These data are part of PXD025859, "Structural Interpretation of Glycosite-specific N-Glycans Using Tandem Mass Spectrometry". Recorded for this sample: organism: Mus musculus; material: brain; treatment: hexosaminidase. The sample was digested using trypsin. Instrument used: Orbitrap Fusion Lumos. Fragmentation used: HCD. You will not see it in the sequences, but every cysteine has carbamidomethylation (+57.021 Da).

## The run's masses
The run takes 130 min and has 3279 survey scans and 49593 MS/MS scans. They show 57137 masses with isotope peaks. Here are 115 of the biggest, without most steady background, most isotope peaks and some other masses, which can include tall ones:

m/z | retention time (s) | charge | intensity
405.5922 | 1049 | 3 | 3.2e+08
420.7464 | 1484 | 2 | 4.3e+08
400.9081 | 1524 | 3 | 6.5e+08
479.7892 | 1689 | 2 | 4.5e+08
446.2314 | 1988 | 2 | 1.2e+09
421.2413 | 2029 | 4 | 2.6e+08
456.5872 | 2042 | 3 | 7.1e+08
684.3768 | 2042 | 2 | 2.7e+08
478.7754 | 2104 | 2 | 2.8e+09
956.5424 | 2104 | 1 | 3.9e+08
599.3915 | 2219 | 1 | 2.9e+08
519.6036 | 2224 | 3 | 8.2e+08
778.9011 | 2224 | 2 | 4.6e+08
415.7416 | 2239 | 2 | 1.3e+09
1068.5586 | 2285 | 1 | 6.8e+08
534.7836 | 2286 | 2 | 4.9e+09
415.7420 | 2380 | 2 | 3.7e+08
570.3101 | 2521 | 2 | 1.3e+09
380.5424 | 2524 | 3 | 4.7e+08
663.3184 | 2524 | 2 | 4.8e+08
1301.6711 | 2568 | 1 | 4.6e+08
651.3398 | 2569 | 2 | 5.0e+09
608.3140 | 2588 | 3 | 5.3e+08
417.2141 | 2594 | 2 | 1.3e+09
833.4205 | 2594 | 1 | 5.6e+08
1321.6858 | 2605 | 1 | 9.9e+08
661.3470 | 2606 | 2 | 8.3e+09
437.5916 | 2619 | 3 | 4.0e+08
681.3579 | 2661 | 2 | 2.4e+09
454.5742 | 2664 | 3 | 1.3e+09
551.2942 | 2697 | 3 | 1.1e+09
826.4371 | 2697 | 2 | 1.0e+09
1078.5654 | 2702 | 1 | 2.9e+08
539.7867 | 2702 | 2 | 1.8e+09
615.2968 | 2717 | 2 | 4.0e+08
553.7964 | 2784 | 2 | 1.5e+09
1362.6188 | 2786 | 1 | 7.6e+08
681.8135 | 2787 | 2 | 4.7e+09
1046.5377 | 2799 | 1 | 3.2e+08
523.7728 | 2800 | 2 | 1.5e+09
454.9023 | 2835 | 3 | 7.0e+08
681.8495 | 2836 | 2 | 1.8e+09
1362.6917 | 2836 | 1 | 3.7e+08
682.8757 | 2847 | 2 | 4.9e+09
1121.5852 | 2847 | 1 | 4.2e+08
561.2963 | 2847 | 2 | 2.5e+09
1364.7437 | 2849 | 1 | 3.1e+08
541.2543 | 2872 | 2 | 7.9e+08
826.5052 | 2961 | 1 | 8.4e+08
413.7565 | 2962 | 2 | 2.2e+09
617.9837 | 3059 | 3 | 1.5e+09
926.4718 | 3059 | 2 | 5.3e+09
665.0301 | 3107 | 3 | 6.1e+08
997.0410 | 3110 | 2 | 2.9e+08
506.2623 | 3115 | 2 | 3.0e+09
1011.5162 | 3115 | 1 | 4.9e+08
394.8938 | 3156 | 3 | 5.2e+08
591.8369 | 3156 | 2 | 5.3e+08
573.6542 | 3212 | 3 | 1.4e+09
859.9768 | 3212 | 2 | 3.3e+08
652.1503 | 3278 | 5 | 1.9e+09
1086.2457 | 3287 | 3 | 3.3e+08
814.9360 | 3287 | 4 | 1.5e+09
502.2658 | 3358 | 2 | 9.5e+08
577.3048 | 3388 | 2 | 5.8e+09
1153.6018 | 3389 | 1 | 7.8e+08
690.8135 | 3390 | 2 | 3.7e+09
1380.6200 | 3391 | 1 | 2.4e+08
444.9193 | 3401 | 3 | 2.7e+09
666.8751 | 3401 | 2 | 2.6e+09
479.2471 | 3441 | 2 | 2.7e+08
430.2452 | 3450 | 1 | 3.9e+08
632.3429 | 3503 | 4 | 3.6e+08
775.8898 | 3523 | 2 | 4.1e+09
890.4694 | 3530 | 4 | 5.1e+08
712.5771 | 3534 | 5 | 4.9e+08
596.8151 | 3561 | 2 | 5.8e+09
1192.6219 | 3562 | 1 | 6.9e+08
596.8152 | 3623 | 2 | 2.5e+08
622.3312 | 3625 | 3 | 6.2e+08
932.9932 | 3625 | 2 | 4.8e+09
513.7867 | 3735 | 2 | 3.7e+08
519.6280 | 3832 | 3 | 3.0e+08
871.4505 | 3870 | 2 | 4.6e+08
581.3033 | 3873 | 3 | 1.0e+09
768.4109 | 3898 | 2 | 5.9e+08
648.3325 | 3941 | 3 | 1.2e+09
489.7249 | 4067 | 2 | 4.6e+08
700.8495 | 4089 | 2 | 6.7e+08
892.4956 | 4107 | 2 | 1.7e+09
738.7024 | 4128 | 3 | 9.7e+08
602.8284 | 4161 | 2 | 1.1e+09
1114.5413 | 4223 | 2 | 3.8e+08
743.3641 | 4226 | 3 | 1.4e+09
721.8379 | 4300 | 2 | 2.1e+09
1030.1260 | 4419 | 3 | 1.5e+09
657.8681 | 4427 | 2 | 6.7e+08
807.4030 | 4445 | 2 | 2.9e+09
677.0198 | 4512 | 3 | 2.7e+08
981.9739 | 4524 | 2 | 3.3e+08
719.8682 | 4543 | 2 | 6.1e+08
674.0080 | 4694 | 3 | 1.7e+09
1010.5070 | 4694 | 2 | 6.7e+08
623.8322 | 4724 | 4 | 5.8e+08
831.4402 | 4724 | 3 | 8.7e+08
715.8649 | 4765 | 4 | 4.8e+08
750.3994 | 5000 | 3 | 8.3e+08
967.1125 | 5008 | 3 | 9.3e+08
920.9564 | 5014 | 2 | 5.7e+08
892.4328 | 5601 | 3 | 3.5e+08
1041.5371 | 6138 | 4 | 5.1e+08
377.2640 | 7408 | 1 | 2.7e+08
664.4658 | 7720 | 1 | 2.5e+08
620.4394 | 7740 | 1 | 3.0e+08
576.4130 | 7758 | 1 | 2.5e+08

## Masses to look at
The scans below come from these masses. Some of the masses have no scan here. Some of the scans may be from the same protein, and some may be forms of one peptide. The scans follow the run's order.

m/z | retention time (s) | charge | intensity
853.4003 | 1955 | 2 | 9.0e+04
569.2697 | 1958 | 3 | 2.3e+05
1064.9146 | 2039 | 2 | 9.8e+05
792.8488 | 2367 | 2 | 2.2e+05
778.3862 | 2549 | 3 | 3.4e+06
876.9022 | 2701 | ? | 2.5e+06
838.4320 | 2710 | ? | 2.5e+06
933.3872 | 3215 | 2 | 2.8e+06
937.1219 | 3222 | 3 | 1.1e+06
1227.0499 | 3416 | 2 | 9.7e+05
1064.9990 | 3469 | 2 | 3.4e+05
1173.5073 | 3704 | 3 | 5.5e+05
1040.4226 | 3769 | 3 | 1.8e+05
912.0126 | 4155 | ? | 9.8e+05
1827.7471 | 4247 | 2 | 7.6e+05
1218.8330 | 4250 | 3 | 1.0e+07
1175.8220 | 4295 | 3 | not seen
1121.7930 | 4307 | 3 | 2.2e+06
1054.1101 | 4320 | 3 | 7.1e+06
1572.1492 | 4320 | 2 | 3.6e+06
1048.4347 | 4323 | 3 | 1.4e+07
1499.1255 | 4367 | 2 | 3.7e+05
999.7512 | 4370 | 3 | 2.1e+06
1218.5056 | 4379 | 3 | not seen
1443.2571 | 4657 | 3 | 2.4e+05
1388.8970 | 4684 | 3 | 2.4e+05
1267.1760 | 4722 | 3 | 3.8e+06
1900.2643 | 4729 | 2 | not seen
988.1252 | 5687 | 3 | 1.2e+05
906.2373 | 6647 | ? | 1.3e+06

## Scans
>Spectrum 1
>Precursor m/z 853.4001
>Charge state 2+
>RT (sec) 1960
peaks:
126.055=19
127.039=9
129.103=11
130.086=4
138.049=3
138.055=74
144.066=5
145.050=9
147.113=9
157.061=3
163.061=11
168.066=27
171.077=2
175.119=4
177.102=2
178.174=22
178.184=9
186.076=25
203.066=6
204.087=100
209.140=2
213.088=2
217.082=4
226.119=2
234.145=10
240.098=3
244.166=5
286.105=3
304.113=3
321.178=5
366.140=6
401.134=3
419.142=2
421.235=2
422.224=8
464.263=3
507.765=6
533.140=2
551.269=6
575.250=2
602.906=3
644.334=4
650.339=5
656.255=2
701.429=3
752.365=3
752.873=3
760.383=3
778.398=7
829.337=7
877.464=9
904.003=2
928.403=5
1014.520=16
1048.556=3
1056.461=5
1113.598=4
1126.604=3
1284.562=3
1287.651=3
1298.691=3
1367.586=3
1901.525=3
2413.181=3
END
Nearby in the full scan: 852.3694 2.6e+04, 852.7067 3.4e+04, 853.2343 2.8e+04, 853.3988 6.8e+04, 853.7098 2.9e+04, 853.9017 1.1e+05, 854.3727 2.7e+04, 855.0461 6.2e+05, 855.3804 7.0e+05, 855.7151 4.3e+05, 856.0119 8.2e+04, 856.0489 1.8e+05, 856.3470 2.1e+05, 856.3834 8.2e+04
Labelled peaks:
147.11	y1 +K
234.15	y2 +S
321.18	y3 +S
422.22	y4 +T
551.27	y5 +E
650.34	y6 +V
778.40	y7 +Q
877.46	y8 +V
1014.52	y9 +H
507.77	y9^2
1113.60	y10 +V
1287.65	y12 +SS
644.33	y12^2
752.37	y14^2 +TD
203.07	b2 +SD
304.11	b3 +T
419.14	b4 +D
829.34	b8
928.40	b9 +V
1056.46	b10 +Q
1284.56	b12 +VE
129.10	y1-H2O
130.09	y1-NH3
760.38	y7-H2O
286.11	b3-H2O
401.13	b4-H2O
1367.59	b13-H2O
464.26	int(VHVQ)
752.87	y14^2 M+1
Likeliest peptide: SDTDSSVHVQVETSSK (confidence 99%)

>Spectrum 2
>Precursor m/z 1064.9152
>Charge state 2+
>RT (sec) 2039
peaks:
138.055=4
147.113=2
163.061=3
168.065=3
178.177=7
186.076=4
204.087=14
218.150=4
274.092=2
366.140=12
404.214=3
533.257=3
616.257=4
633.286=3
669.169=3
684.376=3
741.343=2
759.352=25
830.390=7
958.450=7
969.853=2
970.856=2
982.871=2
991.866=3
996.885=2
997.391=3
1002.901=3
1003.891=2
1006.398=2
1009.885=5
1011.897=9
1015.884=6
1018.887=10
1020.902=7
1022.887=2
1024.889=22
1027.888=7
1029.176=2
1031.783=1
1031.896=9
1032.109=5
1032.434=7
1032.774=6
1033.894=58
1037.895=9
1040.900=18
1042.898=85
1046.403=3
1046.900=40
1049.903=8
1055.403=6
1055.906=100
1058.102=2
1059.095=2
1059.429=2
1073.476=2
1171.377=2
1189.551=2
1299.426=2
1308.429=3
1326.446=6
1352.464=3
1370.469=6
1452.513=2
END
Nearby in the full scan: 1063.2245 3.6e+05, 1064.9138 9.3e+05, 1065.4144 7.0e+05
Labelled peaks:
147.11	y1 +K
218.15	y2 +A
404.21	y4 +GE
533.26	y5 +E
759.35	y7 +PE
830.39	y8 +A
958.45	y10 +GA
1073.48	y11 +D
669.17	b7
1171.38	b13
1299.43	b15 +GA
1370.47	b16 +A
741.34	y7-H2O
1352.46	b16-H2O
1055.91	precursor-H2O^2
Likeliest peptide: AGEASAESTGAADGAAPEEGEAK + an iron(III) ion in place of three protons (+52.911 Da) (site open) (confidence 40%)

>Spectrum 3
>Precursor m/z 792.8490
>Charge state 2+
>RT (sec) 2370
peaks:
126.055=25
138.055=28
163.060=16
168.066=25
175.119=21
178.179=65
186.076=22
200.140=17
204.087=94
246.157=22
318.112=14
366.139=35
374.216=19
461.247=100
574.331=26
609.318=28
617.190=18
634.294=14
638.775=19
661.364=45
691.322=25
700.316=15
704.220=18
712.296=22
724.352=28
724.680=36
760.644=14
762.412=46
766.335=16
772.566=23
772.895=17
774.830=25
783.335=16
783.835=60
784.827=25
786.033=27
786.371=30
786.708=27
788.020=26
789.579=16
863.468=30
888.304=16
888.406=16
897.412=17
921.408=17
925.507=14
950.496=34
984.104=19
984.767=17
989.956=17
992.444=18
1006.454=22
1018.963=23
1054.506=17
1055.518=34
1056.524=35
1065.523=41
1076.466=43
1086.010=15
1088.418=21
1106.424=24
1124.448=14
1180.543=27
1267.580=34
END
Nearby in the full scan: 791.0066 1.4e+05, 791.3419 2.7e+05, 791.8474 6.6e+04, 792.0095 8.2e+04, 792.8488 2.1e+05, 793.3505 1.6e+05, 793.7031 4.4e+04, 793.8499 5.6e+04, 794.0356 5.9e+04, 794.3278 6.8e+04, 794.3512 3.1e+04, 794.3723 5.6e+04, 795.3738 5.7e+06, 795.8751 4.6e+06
Labelled peaks:
175.12	y1 +R
246.16	y2 +A
374.22	y3 +Q
461.25	y4 +S
574.33	y5 +I
661.36	y6 +S
762.41	y7 +T
863.47	y8 +T
950.50	y9 +S
1065.52	y10 +N[Deamidated]
1180.54	y11 +N[Deamidated]
1267.58	y12 +S
634.29	y12^2
318.11	b3 +EGM
1124.45	b11
617.19	b6-H2O
704.22	b7-H2O
1106.42	b11-H2O
783.84	precursor-H2O^2
Likeliest peptide: EGMSN[Deamidated]N[Deamidated]STTSISQAR (confidence 99%)

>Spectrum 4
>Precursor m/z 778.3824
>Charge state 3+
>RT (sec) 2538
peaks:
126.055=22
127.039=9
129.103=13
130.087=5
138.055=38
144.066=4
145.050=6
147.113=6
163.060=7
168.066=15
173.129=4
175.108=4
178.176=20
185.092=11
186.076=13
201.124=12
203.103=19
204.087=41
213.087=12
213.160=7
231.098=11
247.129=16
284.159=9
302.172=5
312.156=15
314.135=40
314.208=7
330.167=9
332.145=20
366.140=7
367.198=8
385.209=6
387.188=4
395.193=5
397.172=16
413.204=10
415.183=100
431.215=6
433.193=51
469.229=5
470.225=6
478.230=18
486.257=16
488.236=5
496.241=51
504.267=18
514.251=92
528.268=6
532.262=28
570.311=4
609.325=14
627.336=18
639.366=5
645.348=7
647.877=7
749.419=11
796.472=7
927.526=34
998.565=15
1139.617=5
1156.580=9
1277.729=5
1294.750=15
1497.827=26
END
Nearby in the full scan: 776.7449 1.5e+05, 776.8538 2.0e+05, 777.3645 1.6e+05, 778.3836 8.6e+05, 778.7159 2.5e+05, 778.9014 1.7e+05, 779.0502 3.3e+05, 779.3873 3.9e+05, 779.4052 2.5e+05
Labelled peaks: no ion series assigned
Likeliest peptide: no peptide assigned

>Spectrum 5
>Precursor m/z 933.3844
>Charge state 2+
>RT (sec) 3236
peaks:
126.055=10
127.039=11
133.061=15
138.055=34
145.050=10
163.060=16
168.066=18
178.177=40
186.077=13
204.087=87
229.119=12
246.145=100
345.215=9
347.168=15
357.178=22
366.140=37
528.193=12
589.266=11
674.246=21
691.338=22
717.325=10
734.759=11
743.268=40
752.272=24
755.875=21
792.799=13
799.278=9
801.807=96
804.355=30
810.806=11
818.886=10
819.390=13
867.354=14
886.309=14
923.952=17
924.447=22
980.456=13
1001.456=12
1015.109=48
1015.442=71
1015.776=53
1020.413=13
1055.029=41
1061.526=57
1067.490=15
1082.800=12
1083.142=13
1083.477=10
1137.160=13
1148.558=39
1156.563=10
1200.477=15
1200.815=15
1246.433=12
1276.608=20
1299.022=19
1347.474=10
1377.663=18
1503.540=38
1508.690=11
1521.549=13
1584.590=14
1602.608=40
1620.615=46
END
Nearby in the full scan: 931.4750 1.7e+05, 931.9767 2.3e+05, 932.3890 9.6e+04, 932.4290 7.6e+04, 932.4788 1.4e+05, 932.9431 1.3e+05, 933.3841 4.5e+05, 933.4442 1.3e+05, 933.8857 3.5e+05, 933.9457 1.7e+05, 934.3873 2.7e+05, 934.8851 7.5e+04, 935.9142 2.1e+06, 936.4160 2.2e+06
Labelled peaks:
133.06	y1 +N
246.15	y2 +I
345.22	y3 +V
980.46	y10
1067.49	y11 +S
799.28	b6
886.31	b7 +S
1246.43	b11
1347.47	b12 +T
1521.55	b14 +SS
1620.62	b15 +V
229.12	y2-NH3
1503.54	b14-H2O
1602.61	b15-H2O
Likeliest peptide: METYCNSGSTDTSSVIN (confidence 90%)

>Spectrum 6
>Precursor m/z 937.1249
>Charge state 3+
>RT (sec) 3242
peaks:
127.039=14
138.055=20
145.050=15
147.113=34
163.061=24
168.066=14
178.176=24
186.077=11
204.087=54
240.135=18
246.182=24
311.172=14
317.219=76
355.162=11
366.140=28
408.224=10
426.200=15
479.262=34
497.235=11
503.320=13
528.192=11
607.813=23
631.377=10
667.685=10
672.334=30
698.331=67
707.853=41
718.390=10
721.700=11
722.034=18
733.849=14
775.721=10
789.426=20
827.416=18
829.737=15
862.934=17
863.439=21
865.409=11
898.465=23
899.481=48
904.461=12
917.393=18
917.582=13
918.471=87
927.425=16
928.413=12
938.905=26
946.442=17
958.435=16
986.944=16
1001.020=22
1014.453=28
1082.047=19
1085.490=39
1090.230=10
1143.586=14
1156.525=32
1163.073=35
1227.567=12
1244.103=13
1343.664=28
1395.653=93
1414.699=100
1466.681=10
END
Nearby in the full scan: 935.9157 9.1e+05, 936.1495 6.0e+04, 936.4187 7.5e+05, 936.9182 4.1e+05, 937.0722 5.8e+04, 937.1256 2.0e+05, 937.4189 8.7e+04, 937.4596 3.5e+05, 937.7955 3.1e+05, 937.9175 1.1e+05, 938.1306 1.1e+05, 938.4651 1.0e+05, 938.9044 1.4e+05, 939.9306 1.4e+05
Labelled peaks:
147.11	y1 +K
246.18	y2 +V
317.22	y3 +A
503.32	y5 +SV
631.38	y6 +Q
927.43	y8 +S[Phospho]E
1014.45	y9 +S
1085.49	y10 +A
1156.53	y11 +A
1227.57	y12 +A
1395.65	y14 +PA
698.33	y14^2
1466.68	y15 +A
733.85	y15^2
946.44	y19^2
240.14	b3 +APA
408.22	b5 +PA
479.26	b6 +A
718.39	b9 +PAA
789.43	b10 +A
918.47	b11 +E
1143.59	b13 +PQ
1343.66	b15 +AE
1414.70	b16 +A
904.46	precursor-H3PO4^3
311.17	int(APAA)
355.16	int(EPQ)
426.20	int(AEPQ)
497.24	int(PQAEA)
Likeliest peptide: APAPAAPAAAEPQAEAPAAAASS[Phospho]EQSVAVK (confidence 95%)

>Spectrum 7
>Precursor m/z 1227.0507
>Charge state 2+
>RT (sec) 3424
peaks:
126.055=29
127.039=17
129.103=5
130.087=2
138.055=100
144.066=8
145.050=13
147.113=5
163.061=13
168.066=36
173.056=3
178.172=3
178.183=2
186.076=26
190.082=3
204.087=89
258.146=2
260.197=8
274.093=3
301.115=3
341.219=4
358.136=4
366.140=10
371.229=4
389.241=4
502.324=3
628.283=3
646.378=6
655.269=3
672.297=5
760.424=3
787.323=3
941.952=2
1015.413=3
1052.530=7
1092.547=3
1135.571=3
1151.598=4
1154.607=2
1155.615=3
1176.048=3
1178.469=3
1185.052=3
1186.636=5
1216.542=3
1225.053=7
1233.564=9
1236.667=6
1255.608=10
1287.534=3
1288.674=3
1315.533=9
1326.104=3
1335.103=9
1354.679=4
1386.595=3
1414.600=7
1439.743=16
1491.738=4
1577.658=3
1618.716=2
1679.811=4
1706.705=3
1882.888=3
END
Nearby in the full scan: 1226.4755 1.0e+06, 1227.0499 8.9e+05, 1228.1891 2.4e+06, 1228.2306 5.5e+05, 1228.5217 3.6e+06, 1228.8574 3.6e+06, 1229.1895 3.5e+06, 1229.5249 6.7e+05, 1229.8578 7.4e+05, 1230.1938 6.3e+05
Labelled peaks: no ion series assigned
Likeliest peptide: unknown

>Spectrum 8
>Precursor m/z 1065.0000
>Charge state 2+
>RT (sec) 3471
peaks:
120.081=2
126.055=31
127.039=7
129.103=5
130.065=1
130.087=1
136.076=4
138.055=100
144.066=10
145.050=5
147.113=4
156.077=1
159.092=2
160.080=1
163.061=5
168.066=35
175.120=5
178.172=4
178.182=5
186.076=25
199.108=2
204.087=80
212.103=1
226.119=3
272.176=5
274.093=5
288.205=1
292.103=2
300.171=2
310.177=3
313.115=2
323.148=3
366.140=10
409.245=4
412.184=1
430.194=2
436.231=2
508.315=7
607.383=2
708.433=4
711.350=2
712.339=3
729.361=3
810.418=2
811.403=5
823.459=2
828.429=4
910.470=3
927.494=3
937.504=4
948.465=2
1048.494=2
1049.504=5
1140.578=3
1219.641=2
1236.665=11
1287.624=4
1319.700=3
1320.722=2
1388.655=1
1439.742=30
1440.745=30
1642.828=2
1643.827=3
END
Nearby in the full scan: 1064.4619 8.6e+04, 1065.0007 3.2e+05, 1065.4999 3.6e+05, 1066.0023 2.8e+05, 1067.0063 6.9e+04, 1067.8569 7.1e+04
Labelled peaks:
147.11	y1 +K
310.18	y2 +Y
409.25	y3 +V
508.32	y4 +V
607.38	y5 +V
708.43	y6 +T
823.46	y7 +D
937.50	y8 +N
300.17	b2 +WI
729.36	b6
828.43	b7 +V
927.49	b8 +V
129.10	y1-H2O
130.09	y1-NH3
711.35	b6-H2O
712.34	b6-NH3
810.42	b7-H2O
811.40	b7-NH3
910.47	b8-NH3
272.18	a2
138.06	HexNAc fragment oxonium
144.07	HexNAc fragment oxonium
168.07	HexNAc-2H2O oxonium
186.08	HexNAc-H2O oxonium
204.09	HexNAc oxonium
366.14	HexHexNAc oxonium
1236.67	Y0
1439.74	Y1
1642.83	Y2
430.19	int(NDTV)
136.08	imm. Y
159.09	imm. W
1440.75	Y1 M+1
1643.83	Y2 M+1
Likeliest peptide: WINDTVVVYK, glycosylated (about 892 Da of glycan, composition uncertain) (confidence 90%)

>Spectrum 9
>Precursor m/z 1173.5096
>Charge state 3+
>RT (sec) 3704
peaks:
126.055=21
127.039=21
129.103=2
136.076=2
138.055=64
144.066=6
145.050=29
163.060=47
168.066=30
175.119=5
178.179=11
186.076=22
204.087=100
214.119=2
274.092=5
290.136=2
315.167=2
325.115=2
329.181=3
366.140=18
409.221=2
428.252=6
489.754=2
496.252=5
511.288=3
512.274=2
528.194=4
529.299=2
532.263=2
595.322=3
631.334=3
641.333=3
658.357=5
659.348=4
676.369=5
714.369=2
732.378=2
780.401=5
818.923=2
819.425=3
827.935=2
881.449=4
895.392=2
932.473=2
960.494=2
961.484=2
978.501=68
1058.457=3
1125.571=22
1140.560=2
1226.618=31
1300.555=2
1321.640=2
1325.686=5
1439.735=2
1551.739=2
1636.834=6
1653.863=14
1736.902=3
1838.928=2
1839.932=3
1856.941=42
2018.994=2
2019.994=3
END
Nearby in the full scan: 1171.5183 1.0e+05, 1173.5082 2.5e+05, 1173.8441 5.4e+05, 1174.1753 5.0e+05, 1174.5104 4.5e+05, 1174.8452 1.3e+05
Labelled peaks:
175.12	y1 +R
409.22	y3 +SF
496.25	y4 +S
595.32	y5 +V
780.40	y7 +GQ
881.45	y8 +T
978.50	y9 +P
489.75	y9^2
1125.57	y10 +F
1226.62	y11 +T
1325.69	y12 +V
1439.74	y13 +N
329.18	b3 +LTN
428.25	b4 +V
529.30	b5 +T
676.37	b6 +F
960.49	y9-H2O
961.48	y9-NH3
511.29	b5-H2O
512.27	b5-NH3
658.36	b6-H2O
659.35	b6-NH3
138.06	HexNAc fragment oxonium
144.07	HexNAc fragment oxonium
168.07	HexNAc-2H2O oxonium
186.08	HexNAc-H2O oxonium
204.09	HexNAc oxonium
366.14	HexHexNAc oxonium
528.19	Hex2HexNAc oxonium
1653.86	Y0
1856.94	Y1
214.12	int(NV)
315.17	int(TNV)
Likeliest peptide: LTN[Glycan:HexNAc2Hex9]VTFPTGQVSSFR (confidence 90%)

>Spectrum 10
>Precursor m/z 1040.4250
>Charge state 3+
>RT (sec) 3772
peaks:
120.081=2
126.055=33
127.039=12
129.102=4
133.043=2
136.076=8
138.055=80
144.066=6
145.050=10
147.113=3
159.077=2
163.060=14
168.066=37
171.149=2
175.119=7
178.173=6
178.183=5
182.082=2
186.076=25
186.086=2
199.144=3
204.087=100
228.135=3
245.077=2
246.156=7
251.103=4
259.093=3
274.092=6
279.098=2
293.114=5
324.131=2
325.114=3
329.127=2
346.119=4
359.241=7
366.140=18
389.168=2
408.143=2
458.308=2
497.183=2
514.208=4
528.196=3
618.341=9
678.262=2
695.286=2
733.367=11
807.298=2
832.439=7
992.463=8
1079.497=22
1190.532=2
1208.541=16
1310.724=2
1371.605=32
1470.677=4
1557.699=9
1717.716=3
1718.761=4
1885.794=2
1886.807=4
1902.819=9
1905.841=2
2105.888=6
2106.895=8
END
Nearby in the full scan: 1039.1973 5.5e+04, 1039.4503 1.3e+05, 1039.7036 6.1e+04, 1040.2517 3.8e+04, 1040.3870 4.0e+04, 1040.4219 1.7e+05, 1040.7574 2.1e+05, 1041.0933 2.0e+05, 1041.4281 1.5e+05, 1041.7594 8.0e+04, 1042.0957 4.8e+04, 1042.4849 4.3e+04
Labelled peaks:
175.12	y1 +R
246.16	y2 +A
359.24	y3 +L
458.31	y4 +V
618.34	y5 +C
733.37	y6 +D
832.44	y7 +V
992.46	y8 +C
1079.50	y9 +S
1208.54	y10 +E
1371.61	y11 +Y
1470.68	y12 +V
1557.70	y13 +S
1717.72	y14 +C
186.09	b2 +AN
346.12	b3 +C
695.29	b6 +SVY
1190.53	y10-H2O
514.21	b5-H2O
678.26	b6-NH3
807.30	b7-NH3
138.06	HexNAc fragment oxonium
144.07	HexNAc fragment oxonium
168.07	HexNAc-2H2O oxonium
186.08	HexNAc-H2O oxonium
204.09	HexNAc oxonium
366.14	HexHexNAc oxonium
528.20	Hex2HexNAc oxonium
1902.82	Y0
2105.89	Y1
293.11	int(YE)
133.04	imm. C(cam)
136.08	imm. Y
2106.90	Y1 M+1
Likeliest peptide: ANCSVYESCVDCVLAR with an N-glycan of about 1216 Da, composition not settled (confidence 90%)

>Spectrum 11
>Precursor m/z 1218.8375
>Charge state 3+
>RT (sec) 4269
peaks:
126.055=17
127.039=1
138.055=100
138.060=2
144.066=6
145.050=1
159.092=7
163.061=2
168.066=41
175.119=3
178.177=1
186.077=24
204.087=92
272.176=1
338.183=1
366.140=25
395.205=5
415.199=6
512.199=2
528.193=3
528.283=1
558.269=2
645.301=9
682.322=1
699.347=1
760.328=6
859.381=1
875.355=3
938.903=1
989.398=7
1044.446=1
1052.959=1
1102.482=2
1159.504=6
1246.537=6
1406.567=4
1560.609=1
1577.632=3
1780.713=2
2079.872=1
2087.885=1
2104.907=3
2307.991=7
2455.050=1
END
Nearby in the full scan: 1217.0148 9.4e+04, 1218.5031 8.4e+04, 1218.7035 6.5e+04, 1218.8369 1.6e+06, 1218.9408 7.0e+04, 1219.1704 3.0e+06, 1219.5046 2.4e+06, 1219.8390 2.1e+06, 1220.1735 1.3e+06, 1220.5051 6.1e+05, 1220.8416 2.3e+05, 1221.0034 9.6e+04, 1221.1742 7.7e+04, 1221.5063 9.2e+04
Labelled peaks:
175.12	y1 +R
338.18	y2 +Y
395.21	y3 +G
558.27	y4 +Y
645.30	y5 +S
760.33	y6 +D
875.36	y7 +D
989.40	y8 +N
1102.48	y9 +L
1159.50	y10 +G
1246.54	y11 +S
1406.57	y12 +C
1577.63	y14 +GN
938.90	y16^2 +WL
415.20	b3 +LDW
528.28	b4 +L
699.35	b6 +GN
859.38	b7 +C
1560.61	y14-NH3
682.32	b6-NH3
138.06	HexNAc fragment oxonium
144.07	HexNAc fragment oxonium
168.07	HexNAc-2H2O oxonium
186.08	HexNAc-H2O oxonium
204.09	HexNAc oxonium
366.14	HexHexNAc oxonium
512.20	HexHexNAcFuc oxonium
528.19	Hex2HexNAc oxonium
1052.96	Y0^2
2104.91	Y0
2307.99	Y1
159.09	imm. W
Likeliest peptide: LDWLGNCSGLNDDSYGYR carrying about 1550 Da of N-glycan of unsettled composition (confidence 90%)

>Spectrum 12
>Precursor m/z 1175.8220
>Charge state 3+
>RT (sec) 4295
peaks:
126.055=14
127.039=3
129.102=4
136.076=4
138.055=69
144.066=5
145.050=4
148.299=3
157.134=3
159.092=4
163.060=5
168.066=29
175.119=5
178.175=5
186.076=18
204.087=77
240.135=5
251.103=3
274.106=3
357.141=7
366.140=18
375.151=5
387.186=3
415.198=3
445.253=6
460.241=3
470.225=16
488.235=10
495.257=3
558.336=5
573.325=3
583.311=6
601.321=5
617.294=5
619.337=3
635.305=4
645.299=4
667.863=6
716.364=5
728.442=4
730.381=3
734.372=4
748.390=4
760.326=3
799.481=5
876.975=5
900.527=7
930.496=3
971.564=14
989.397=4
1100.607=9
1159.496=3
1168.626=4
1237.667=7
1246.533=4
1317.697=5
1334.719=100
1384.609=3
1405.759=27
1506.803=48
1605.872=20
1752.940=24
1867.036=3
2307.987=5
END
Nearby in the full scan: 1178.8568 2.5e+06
Labelled peaks: no ion series assigned
Likeliest peptide: none found

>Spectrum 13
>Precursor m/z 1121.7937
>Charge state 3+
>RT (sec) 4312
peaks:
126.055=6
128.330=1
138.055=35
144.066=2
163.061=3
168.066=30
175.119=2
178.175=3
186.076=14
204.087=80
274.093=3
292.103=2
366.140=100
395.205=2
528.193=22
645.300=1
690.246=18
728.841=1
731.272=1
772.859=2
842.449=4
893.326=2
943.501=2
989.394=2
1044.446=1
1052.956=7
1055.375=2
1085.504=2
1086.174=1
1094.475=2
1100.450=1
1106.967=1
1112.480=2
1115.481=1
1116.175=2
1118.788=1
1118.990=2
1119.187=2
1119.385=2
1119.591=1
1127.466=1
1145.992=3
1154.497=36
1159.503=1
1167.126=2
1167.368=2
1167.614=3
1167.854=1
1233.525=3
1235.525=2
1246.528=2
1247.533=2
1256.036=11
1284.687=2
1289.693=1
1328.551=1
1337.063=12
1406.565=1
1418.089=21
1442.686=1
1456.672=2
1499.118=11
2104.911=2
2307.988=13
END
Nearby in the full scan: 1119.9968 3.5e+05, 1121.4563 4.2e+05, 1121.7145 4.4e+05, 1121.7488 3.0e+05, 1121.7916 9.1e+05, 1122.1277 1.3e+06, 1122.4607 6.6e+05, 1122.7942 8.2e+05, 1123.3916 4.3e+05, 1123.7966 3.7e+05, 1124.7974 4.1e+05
Labelled peaks:
175.12	y1 +R
395.21	y3 +GY
645.30	y5 +SY
989.39	y8 +NDD
1159.50	y10 +GL
1246.53	y11 +S
1406.57	y12 +C
1328.55	b12-NH3
138.06	HexNAc fragment oxonium
144.07	HexNAc fragment oxonium
168.07	HexNAc-2H2O oxonium
186.08	HexNAc-H2O oxonium
204.09	HexNAc oxonium
366.14	HexHexNAc oxonium
528.19	Hex2HexNAc oxonium
1052.96	Y0^2
1154.50	Y1^2
1256.04	Y2^2
1337.06	Y3^2
1418.09	Y4^2
1499.12	Y5^2
2104.91	Y0
2307.99	Y1
1247.53	y11 M+1
Likeliest peptide: LDWLGNCSGLNDDSYGYR with an N-glycan of about 1257 Da, composition not settled, taking the precursor as the M+1 isotope peak (confidence 90%)

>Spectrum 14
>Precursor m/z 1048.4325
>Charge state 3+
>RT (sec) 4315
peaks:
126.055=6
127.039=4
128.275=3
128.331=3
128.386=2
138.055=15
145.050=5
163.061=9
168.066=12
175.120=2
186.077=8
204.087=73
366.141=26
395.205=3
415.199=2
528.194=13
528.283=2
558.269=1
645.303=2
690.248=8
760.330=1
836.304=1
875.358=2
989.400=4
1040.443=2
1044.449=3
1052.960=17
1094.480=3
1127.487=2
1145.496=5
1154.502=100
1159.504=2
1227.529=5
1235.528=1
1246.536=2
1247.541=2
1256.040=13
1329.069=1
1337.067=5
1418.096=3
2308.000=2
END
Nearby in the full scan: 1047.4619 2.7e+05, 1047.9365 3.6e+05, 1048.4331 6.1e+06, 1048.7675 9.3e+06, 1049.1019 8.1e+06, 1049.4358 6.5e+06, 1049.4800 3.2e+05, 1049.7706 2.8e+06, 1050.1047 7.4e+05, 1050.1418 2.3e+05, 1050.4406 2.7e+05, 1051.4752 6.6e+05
Labelled peaks:
175.12	y1 +R
395.21	y3 +GY
558.27	y4 +Y
645.30	y5 +S
760.33	y6 +D
875.36	y7 +D
989.40	y8 +N
1159.50	y10 +GL
1246.54	y11 +S
415.20	b3 +LDW
528.28	b4 +L
138.06	HexNAc fragment oxonium
168.07	HexNAc-2H2O oxonium
186.08	HexNAc-H2O oxonium
204.09	HexNAc oxonium
366.14	HexHexNAc oxonium
528.19	Hex2HexNAc oxonium
1052.96	Y0^2
1154.50	Y1^2
1227.53	Y1+Fuc^2
1256.04	Y2^2
1329.07	Y2+Fuc^2
1337.07	Y3^2
1418.10	Y4^2
2308.00	Y1
1247.54	y11 M+1
Likeliest peptide: LDWLGN[Glycan:HexNAc2Hex3Fuc1]CSGLNDDSYGYR (confidence 90%)

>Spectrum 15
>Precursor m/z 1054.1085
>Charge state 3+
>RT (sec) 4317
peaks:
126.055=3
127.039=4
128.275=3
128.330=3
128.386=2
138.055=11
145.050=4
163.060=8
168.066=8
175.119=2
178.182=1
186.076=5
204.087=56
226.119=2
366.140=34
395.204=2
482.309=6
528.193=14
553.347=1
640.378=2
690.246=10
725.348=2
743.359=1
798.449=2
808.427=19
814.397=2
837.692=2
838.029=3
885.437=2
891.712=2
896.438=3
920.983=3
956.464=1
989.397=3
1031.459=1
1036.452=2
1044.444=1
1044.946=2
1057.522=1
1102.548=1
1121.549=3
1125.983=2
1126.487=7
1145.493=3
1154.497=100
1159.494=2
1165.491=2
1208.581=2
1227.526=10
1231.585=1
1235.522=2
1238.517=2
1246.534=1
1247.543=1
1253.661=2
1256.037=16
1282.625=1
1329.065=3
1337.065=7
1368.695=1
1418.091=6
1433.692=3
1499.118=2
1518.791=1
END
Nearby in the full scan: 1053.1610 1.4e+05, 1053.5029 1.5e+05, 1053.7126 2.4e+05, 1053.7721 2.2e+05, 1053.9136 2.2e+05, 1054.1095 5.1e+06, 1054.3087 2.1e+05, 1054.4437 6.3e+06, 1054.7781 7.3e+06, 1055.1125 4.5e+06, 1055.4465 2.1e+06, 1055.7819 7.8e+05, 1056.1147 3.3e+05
Labelled peaks:
175.12	y1 +R
395.20	y3 +GY
989.40	y8
1159.49	y10 +GL
1246.53	y11 +S
138.06	HexNAc fragment oxonium
168.07	HexNAc-2H2O oxonium
186.08	HexNAc-H2O oxonium
204.09	HexNAc oxonium
366.14	HexHexNAc oxonium
528.19	Hex2HexNAc oxonium
837.69	Y2^3
891.71	Y3^3
1154.50	Y1^2
1256.04	Y2^2
1337.07	Y3^2
1418.09	Y4^2
1499.12	Y5^2
838.03	Y2^3 M+1
1247.54	y11 M+1
Likeliest peptide: LDWLGNCSGLNDDSYGYR plus an N-glycan near 1054 Da; its composition is open, taking the precursor as the M+1 isotope peak (confidence 90%)

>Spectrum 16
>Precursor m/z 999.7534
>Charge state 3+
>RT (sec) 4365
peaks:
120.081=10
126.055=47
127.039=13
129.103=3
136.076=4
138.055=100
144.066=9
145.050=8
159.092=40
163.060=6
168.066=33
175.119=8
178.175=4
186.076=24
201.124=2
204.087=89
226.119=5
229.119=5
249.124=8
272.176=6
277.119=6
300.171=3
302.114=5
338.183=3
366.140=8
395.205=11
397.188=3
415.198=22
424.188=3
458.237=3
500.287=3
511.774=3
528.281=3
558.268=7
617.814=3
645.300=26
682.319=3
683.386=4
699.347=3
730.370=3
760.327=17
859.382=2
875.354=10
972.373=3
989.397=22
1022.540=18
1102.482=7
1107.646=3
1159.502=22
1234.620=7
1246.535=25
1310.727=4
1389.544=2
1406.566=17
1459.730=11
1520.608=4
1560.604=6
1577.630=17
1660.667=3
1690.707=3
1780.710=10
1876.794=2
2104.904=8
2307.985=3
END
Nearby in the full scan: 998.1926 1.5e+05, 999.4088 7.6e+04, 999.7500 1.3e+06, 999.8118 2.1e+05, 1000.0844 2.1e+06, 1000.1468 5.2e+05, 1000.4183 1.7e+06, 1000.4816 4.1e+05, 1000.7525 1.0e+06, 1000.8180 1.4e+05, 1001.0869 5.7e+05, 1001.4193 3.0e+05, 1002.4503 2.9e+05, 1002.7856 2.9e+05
Labelled peaks:
175.12	y1 +R
338.18	y2 +Y
395.21	y3 +G
558.27	y4 +Y
645.30	y5 +S
760.33	y6 +D
875.35	y7 +D
989.40	y8 +N
1102.48	y9 +L
1159.50	y10 +G
1246.54	y11 +S
1406.57	y12 +C
1520.61	y13 +N
1577.63	y14 +G
1690.71	y15 +L
1876.79	y16 +W
229.12	b2 +LD
415.20	b3 +W
528.28	b4 +L
699.35	b6 +GN
859.38	b7 +C
972.37	y8-NH3
1389.54	y12-NH3
1560.60	y14-NH3
397.19	b3-H2O
682.32	b6-NH3
201.12	a2
500.29	a4
138.06	HexNAc fragment oxonium
144.07	HexNAc fragment oxonium
168.07	HexNAc-2H2O oxonium
186.08	HexNAc-H2O oxonium
204.09	HexNAc oxonium
366.14	HexHexNAc oxonium
2104.90	Y0
2307.99	Y1
272.18	int(WL-CO)
300.17	int(WL)
302.11	int(DW)
136.08	imm. Y
159.09	imm. W
Likeliest peptide: LDWLGNCSGLNDDSYGYR, glycosylated (about 892 Da of glycan, composition uncertain) (confidence 90%)

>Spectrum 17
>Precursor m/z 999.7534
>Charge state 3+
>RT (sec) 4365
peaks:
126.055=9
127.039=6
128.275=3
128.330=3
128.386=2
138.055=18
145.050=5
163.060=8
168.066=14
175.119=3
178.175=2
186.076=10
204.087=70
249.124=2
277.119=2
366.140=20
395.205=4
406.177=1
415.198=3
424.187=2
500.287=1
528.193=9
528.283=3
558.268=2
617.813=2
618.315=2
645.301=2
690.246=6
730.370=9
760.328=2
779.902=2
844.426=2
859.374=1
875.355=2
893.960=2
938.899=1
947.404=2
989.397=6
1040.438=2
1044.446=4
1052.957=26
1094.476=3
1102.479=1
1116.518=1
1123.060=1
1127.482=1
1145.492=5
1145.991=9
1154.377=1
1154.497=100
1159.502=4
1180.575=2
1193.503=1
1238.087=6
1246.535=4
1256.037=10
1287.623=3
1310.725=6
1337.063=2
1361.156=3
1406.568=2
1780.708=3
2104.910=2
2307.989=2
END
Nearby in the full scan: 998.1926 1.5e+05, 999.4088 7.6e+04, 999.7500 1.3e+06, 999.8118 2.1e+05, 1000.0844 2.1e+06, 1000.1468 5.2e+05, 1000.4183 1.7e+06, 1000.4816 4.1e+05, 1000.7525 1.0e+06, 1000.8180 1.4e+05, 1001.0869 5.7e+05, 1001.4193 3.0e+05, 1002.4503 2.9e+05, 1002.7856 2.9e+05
Labelled peaks:
175.12	y1 +R
395.21	y3 +GY
558.27	y4 +Y
645.30	y5 +S
760.33	y6 +D
875.36	y7 +D
989.40	y8 +N
1102.48	y9 +L
1159.50	y10 +G
1246.54	y11 +S
1406.57	y12 +C
938.90	y16^2
415.20	b3 +LDW
528.28	b4 +L
859.37	b7 +GNC
1116.52	b10 +SGL
500.29	a4
138.06	HexNAc fragment oxonium
168.07	HexNAc-2H2O oxonium
186.08	HexNAc-H2O oxonium
204.09	HexNAc oxonium
366.14	HexHexNAc oxonium
528.19	Hex2HexNAc oxonium
1052.96	Y0^2
1154.50	Y1^2
1256.04	Y2^2
1337.06	Y3^2
2104.91	Y0
2307.99	Y1
Likeliest peptide: LDWLGNCSGLNDDSYGYR, glycosylated (about 892 Da of glycan, composition uncertain) (confidence 90%)

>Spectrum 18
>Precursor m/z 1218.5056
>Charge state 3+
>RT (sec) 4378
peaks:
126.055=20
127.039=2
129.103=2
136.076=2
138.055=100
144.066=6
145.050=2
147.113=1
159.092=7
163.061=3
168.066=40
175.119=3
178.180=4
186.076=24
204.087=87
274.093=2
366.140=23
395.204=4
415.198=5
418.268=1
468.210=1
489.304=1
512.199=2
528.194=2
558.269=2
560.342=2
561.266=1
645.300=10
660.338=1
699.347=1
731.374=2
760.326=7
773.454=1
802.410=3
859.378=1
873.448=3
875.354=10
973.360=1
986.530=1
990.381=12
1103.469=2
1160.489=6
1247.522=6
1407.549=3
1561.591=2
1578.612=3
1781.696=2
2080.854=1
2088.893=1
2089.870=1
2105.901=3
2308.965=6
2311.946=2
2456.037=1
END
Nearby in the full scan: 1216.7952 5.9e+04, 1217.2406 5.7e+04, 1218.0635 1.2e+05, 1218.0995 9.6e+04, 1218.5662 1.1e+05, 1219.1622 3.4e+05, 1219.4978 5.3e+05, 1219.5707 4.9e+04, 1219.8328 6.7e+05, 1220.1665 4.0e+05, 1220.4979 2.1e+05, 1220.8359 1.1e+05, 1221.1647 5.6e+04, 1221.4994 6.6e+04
Labelled peaks: no ion series assigned
Likeliest peptide: unknown

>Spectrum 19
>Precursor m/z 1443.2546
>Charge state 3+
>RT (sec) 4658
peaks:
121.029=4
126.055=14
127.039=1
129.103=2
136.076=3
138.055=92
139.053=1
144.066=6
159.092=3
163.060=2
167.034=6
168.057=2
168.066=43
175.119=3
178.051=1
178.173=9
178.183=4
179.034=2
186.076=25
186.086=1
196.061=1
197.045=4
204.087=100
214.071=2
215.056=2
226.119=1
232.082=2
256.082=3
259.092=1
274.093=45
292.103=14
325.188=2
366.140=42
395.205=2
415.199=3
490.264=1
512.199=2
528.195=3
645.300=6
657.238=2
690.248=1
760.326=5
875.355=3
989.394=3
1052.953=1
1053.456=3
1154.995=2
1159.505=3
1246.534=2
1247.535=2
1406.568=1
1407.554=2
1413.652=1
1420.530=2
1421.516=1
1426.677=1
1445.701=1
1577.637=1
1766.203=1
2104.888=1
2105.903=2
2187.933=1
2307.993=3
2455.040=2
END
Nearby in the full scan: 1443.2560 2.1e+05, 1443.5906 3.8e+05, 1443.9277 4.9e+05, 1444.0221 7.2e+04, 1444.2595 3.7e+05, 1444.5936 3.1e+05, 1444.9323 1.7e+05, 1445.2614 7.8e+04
Labelled peaks:
175.12	y1 +R
395.21	y3 +GY
645.30	y5 +SY
760.33	y6 +D
875.36	y7 +D
989.39	y8 +N
1159.51	y10 +GL
1246.53	y11 +S
1406.57	y12 +C
1577.64	y14 +GN
415.20	b3 +LDW
138.06	HexNAc fragment oxonium
144.07	HexNAc fragment oxonium
168.07	HexNAc-2H2O oxonium
186.08	HexNAc-H2O oxonium
204.09	HexNAc oxonium
366.14	HexHexNAc oxonium
512.20	HexHexNAcFuc oxonium
528.20	Hex2HexNAc oxonium
1052.95	Y0^2
2307.99	Y1
136.08	imm. Y
159.09	imm. W
1053.46	Y0^2 M+1
1247.54	y11 M+1
Likeliest peptide: LDWLGNCSGLNDDSYGYR plus an N-glycan near 2223 Da; its composition is open (confidence 90%)

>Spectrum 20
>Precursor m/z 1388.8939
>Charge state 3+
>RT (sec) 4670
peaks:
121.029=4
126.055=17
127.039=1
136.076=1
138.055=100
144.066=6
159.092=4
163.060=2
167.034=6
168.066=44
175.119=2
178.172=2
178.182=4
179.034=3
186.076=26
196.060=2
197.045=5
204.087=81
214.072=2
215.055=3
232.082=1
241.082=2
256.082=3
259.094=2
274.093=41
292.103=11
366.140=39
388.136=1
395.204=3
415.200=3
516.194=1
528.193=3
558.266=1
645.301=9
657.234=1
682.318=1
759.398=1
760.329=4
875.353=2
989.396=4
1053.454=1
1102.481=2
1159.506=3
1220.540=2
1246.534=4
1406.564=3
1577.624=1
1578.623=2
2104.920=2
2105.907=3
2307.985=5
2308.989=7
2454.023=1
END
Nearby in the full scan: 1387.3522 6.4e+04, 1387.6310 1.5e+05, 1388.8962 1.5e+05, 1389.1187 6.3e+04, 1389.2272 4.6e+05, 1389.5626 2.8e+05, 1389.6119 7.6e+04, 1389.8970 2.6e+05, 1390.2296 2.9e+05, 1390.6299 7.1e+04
Labelled peaks:
175.12	y1 +R
395.20	y3 +GY
558.27	y4 +Y
645.30	y5 +S
760.33	y6 +D
875.35	y7 +D
989.40	y8 +N
1102.48	y9 +L
1159.51	y10 +G
1246.53	y11 +S
1406.56	y12 +C
1577.62	y14 +GN
415.20	b3 +LDW
682.32	b6-NH3
138.06	HexNAc fragment oxonium
144.07	HexNAc fragment oxonium
168.07	HexNAc-2H2O oxonium
186.08	HexNAc-H2O oxonium
204.09	HexNAc oxonium
274.09	NeuAc-H2O oxonium
292.10	NeuAc oxonium
366.14	HexHexNAc oxonium
528.19	Hex2HexNAc oxonium
657.23	HexHexNAcNeuAc oxonium
2104.92	Y0
2307.99	Y1
2454.02	Y1+Fuc
136.08	imm. Y
159.09	imm. W
1578.62	y14 M+1
2105.91	Y0 M+1
2308.99	Y1 M+1
Likeliest peptide: LDWLGNCSGLNDDSYGYR, glycosylated (about 2060 Da of glycan, composition uncertain) (confidence 90%)

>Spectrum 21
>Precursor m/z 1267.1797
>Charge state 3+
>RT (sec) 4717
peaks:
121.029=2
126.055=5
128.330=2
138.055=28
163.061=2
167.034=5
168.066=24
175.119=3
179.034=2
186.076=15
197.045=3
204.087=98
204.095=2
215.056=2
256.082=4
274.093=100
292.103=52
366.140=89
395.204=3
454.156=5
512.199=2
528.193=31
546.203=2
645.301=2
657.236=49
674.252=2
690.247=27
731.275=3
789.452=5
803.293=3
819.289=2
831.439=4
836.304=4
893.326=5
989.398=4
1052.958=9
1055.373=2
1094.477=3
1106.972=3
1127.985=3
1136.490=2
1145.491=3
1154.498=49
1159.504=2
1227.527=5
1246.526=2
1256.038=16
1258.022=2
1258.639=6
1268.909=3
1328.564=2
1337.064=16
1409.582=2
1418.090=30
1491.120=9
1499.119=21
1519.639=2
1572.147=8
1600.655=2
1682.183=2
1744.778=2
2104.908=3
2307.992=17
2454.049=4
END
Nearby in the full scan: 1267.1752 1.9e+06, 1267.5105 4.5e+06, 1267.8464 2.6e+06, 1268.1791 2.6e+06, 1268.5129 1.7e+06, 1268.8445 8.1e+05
Labelled peaks:
175.12	y1 +R
395.20	y3 +GY
645.30	y5 +SY
989.40	y8 +NDD
1159.50	y10 +GL
1246.53	y11 +S
1328.56	b12-NH3
138.06	HexNAc fragment oxonium
168.07	HexNAc-2H2O oxonium
186.08	HexNAc-H2O oxonium
204.09	HexNAc oxonium
274.09	NeuAc-H2O oxonium
292.10	NeuAc oxonium
366.14	HexHexNAc oxonium
512.20	HexHexNAcFuc oxonium
528.19	Hex2HexNAc oxonium
657.24	HexHexNAcNeuAc oxonium
1052.96	Y0^2
1154.50	Y1^2
1227.53	Y1+Fuc^2
1256.04	Y2^2
1337.06	Y3^2
1418.09	Y4^2
1499.12	Y5^2
2104.91	Y0
2307.99	Y1
2454.05	Y1+Fuc
Likeliest peptide: LDWLGN[Glycan:HexNAc3Hex4Fuc1NeuAc1]CSGLNDDSYGYR (confidence 90%)

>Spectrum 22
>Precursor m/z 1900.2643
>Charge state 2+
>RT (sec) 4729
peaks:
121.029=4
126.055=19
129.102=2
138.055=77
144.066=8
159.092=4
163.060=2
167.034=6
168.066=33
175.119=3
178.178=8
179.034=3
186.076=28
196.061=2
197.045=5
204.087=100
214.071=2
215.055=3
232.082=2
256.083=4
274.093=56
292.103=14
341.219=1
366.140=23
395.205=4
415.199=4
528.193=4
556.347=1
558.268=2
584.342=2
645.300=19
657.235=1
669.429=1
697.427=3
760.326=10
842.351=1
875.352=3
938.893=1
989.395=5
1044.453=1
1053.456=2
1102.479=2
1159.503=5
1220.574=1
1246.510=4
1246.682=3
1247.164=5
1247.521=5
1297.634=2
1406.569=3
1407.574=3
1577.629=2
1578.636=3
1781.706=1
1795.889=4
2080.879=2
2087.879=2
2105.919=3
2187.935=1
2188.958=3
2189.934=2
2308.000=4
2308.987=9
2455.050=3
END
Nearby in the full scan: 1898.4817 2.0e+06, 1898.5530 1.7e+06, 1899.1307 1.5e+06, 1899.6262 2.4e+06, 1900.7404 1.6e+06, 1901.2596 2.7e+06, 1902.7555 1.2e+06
Labelled peaks: no ion series assigned
Likeliest peptide: unidentified

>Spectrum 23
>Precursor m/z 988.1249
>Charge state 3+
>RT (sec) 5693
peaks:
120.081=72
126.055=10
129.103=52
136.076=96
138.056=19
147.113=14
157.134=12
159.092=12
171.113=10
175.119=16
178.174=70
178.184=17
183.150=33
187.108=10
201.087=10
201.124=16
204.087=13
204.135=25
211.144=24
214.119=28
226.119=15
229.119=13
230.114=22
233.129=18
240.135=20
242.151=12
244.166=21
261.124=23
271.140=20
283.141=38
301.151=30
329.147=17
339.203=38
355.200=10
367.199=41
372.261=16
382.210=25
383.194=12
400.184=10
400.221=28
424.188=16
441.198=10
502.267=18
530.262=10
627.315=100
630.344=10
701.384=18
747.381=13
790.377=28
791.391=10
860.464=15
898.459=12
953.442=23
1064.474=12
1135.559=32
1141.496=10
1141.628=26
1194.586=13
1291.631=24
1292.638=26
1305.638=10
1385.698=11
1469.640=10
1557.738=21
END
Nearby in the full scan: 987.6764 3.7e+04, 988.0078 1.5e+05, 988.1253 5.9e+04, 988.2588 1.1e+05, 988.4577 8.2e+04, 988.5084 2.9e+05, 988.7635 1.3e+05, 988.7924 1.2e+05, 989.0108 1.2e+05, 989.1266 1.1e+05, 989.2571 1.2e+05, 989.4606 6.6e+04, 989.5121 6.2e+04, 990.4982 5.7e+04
Labelled peaks:
147.11	y1 +K
204.14	y2 +G
367.20	y3 +Y
530.26	y4 +Y
627.32	y5 +P
790.38	y6 +Y
953.44	y7 +Y
1194.59	y9 +LQ
1291.63	y10 +P
271.14	b3 +VGN
1141.50	b11
187.11	y2-NH3
1064.47	y8-NH3
129.10	a2
339.20	int(PLQ)
424.19	int(YYP)
502.27	int(PLQY)
120.08	imm. F
136.08	imm. Y
1292.64	y10 M+1
Likeliest peptide: VGNIEYFGM[Oxidation]GGYYGFPLQYYPYYGK (confidence 90%)

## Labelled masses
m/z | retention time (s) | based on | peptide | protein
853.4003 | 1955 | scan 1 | SDTDSSVHVQVETSSK | Tenm4
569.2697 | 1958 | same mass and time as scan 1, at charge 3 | SDTDSSVHVQVETSSK | Tenm4
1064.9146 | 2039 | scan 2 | AGEASAESTGAADGAAPEEGEAK with an iron(III) ion in place of three protons (+52.911 Da) (unlocalised) (only a guess) | Basp1, if the peptide is right
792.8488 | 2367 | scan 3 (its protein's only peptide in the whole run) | EGMSN[Deamidated]N[Deamidated]STTSISQAR | Gng4 (rests on one peptide)
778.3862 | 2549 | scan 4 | unknown | -
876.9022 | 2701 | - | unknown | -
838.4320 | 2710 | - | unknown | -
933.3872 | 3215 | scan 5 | METYCNSGSTDTSSVIN | Bdh1
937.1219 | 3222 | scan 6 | APAPAAPAAAEPQAEAPAAAASS[Phospho]EQSVAVK | Basp1
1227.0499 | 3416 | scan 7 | unknown | -
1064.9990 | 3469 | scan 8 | WINDTVVVYK with an N-glycan of about 892 Da, composition not settled | Dpp10
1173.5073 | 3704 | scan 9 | LTN[Glycan:HexNAc2Hex9]VTFPTGQVSSFR | Tenm4
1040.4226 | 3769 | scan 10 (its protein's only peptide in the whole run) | ANCSVYESCVDCVLAR with an N-glycan of about 1216 Da, composition not settled | Sema4a (rests on one peptide)
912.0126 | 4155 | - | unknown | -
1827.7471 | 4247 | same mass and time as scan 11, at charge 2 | LDWLGNCSGLNDDSYGYR, glycosylated (about 1550 Da of glycan, composition uncertain) | Atp1b1
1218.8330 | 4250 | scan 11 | LDWLGNCSGLNDDSYGYR, glycosylated (about 1550 Da of glycan, composition uncertain) | Atp1b1
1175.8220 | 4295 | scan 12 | unknown | -
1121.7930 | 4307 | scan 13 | LDWLGNCSGLNDDSYGYR with an N-glycan of about 1257 Da, composition not settled, taking the precursor as the M+1 isotope peak | Atp1b1
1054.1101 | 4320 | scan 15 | LDWLGNCSGLNDDSYGYR carrying about 1054 Da of N-glycan of unsettled composition, taking the precursor as the M+1 isotope peak | Atp1b1
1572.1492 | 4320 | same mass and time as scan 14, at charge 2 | LDWLGN[Glycan:HexNAc2Hex3Fuc1]CSGLNDDSYGYR | Atp1b1
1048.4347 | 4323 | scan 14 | LDWLGN[Glycan:HexNAc2Hex3Fuc1]CSGLNDDSYGYR | Atp1b1
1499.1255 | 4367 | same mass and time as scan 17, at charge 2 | LDWLGNCSGLNDDSYGYR with an N-glycan of about 892 Da, composition not settled | Atp1b1
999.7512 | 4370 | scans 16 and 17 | LDWLGNCSGLNDDSYGYR plus an N-glycan near 892 Da; its composition is open | Atp1b1
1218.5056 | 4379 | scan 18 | unknown | -
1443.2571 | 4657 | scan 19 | LDWLGNCSGLNDDSYGYR carrying about 2223 Da of N-glycan of unsettled composition | Atp1b1
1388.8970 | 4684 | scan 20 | LDWLGNCSGLNDDSYGYR with an N-glycan of about 2060 Da, composition not settled | Atp1b1
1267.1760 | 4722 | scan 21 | LDWLGN[Glycan:HexNAc3Hex4Fuc1NeuAc1]CSGLNDDSYGYR | Atp1b1
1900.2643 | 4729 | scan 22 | unknown | -
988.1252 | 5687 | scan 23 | VGNIEYFGM[Oxidation]GGYYGFPLQYYPYYGK | Atp1b1
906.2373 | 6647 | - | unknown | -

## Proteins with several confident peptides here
- Scans 1 and 9: 2 peptides of Teneurin-4 (Tenm4, Q3UHK6). These scans cover residues 1705-1735 of its 2771 residues.
- Scans 11, 13, 14, 15, 16, 17, 19, 20, 21 and 23: 2 peptides of Sodium/potassium-transporting ATPase subunit beta-1 (Atp1b1, P14094). These scans cover residues 153-170 and 225-249 of its 304 residues.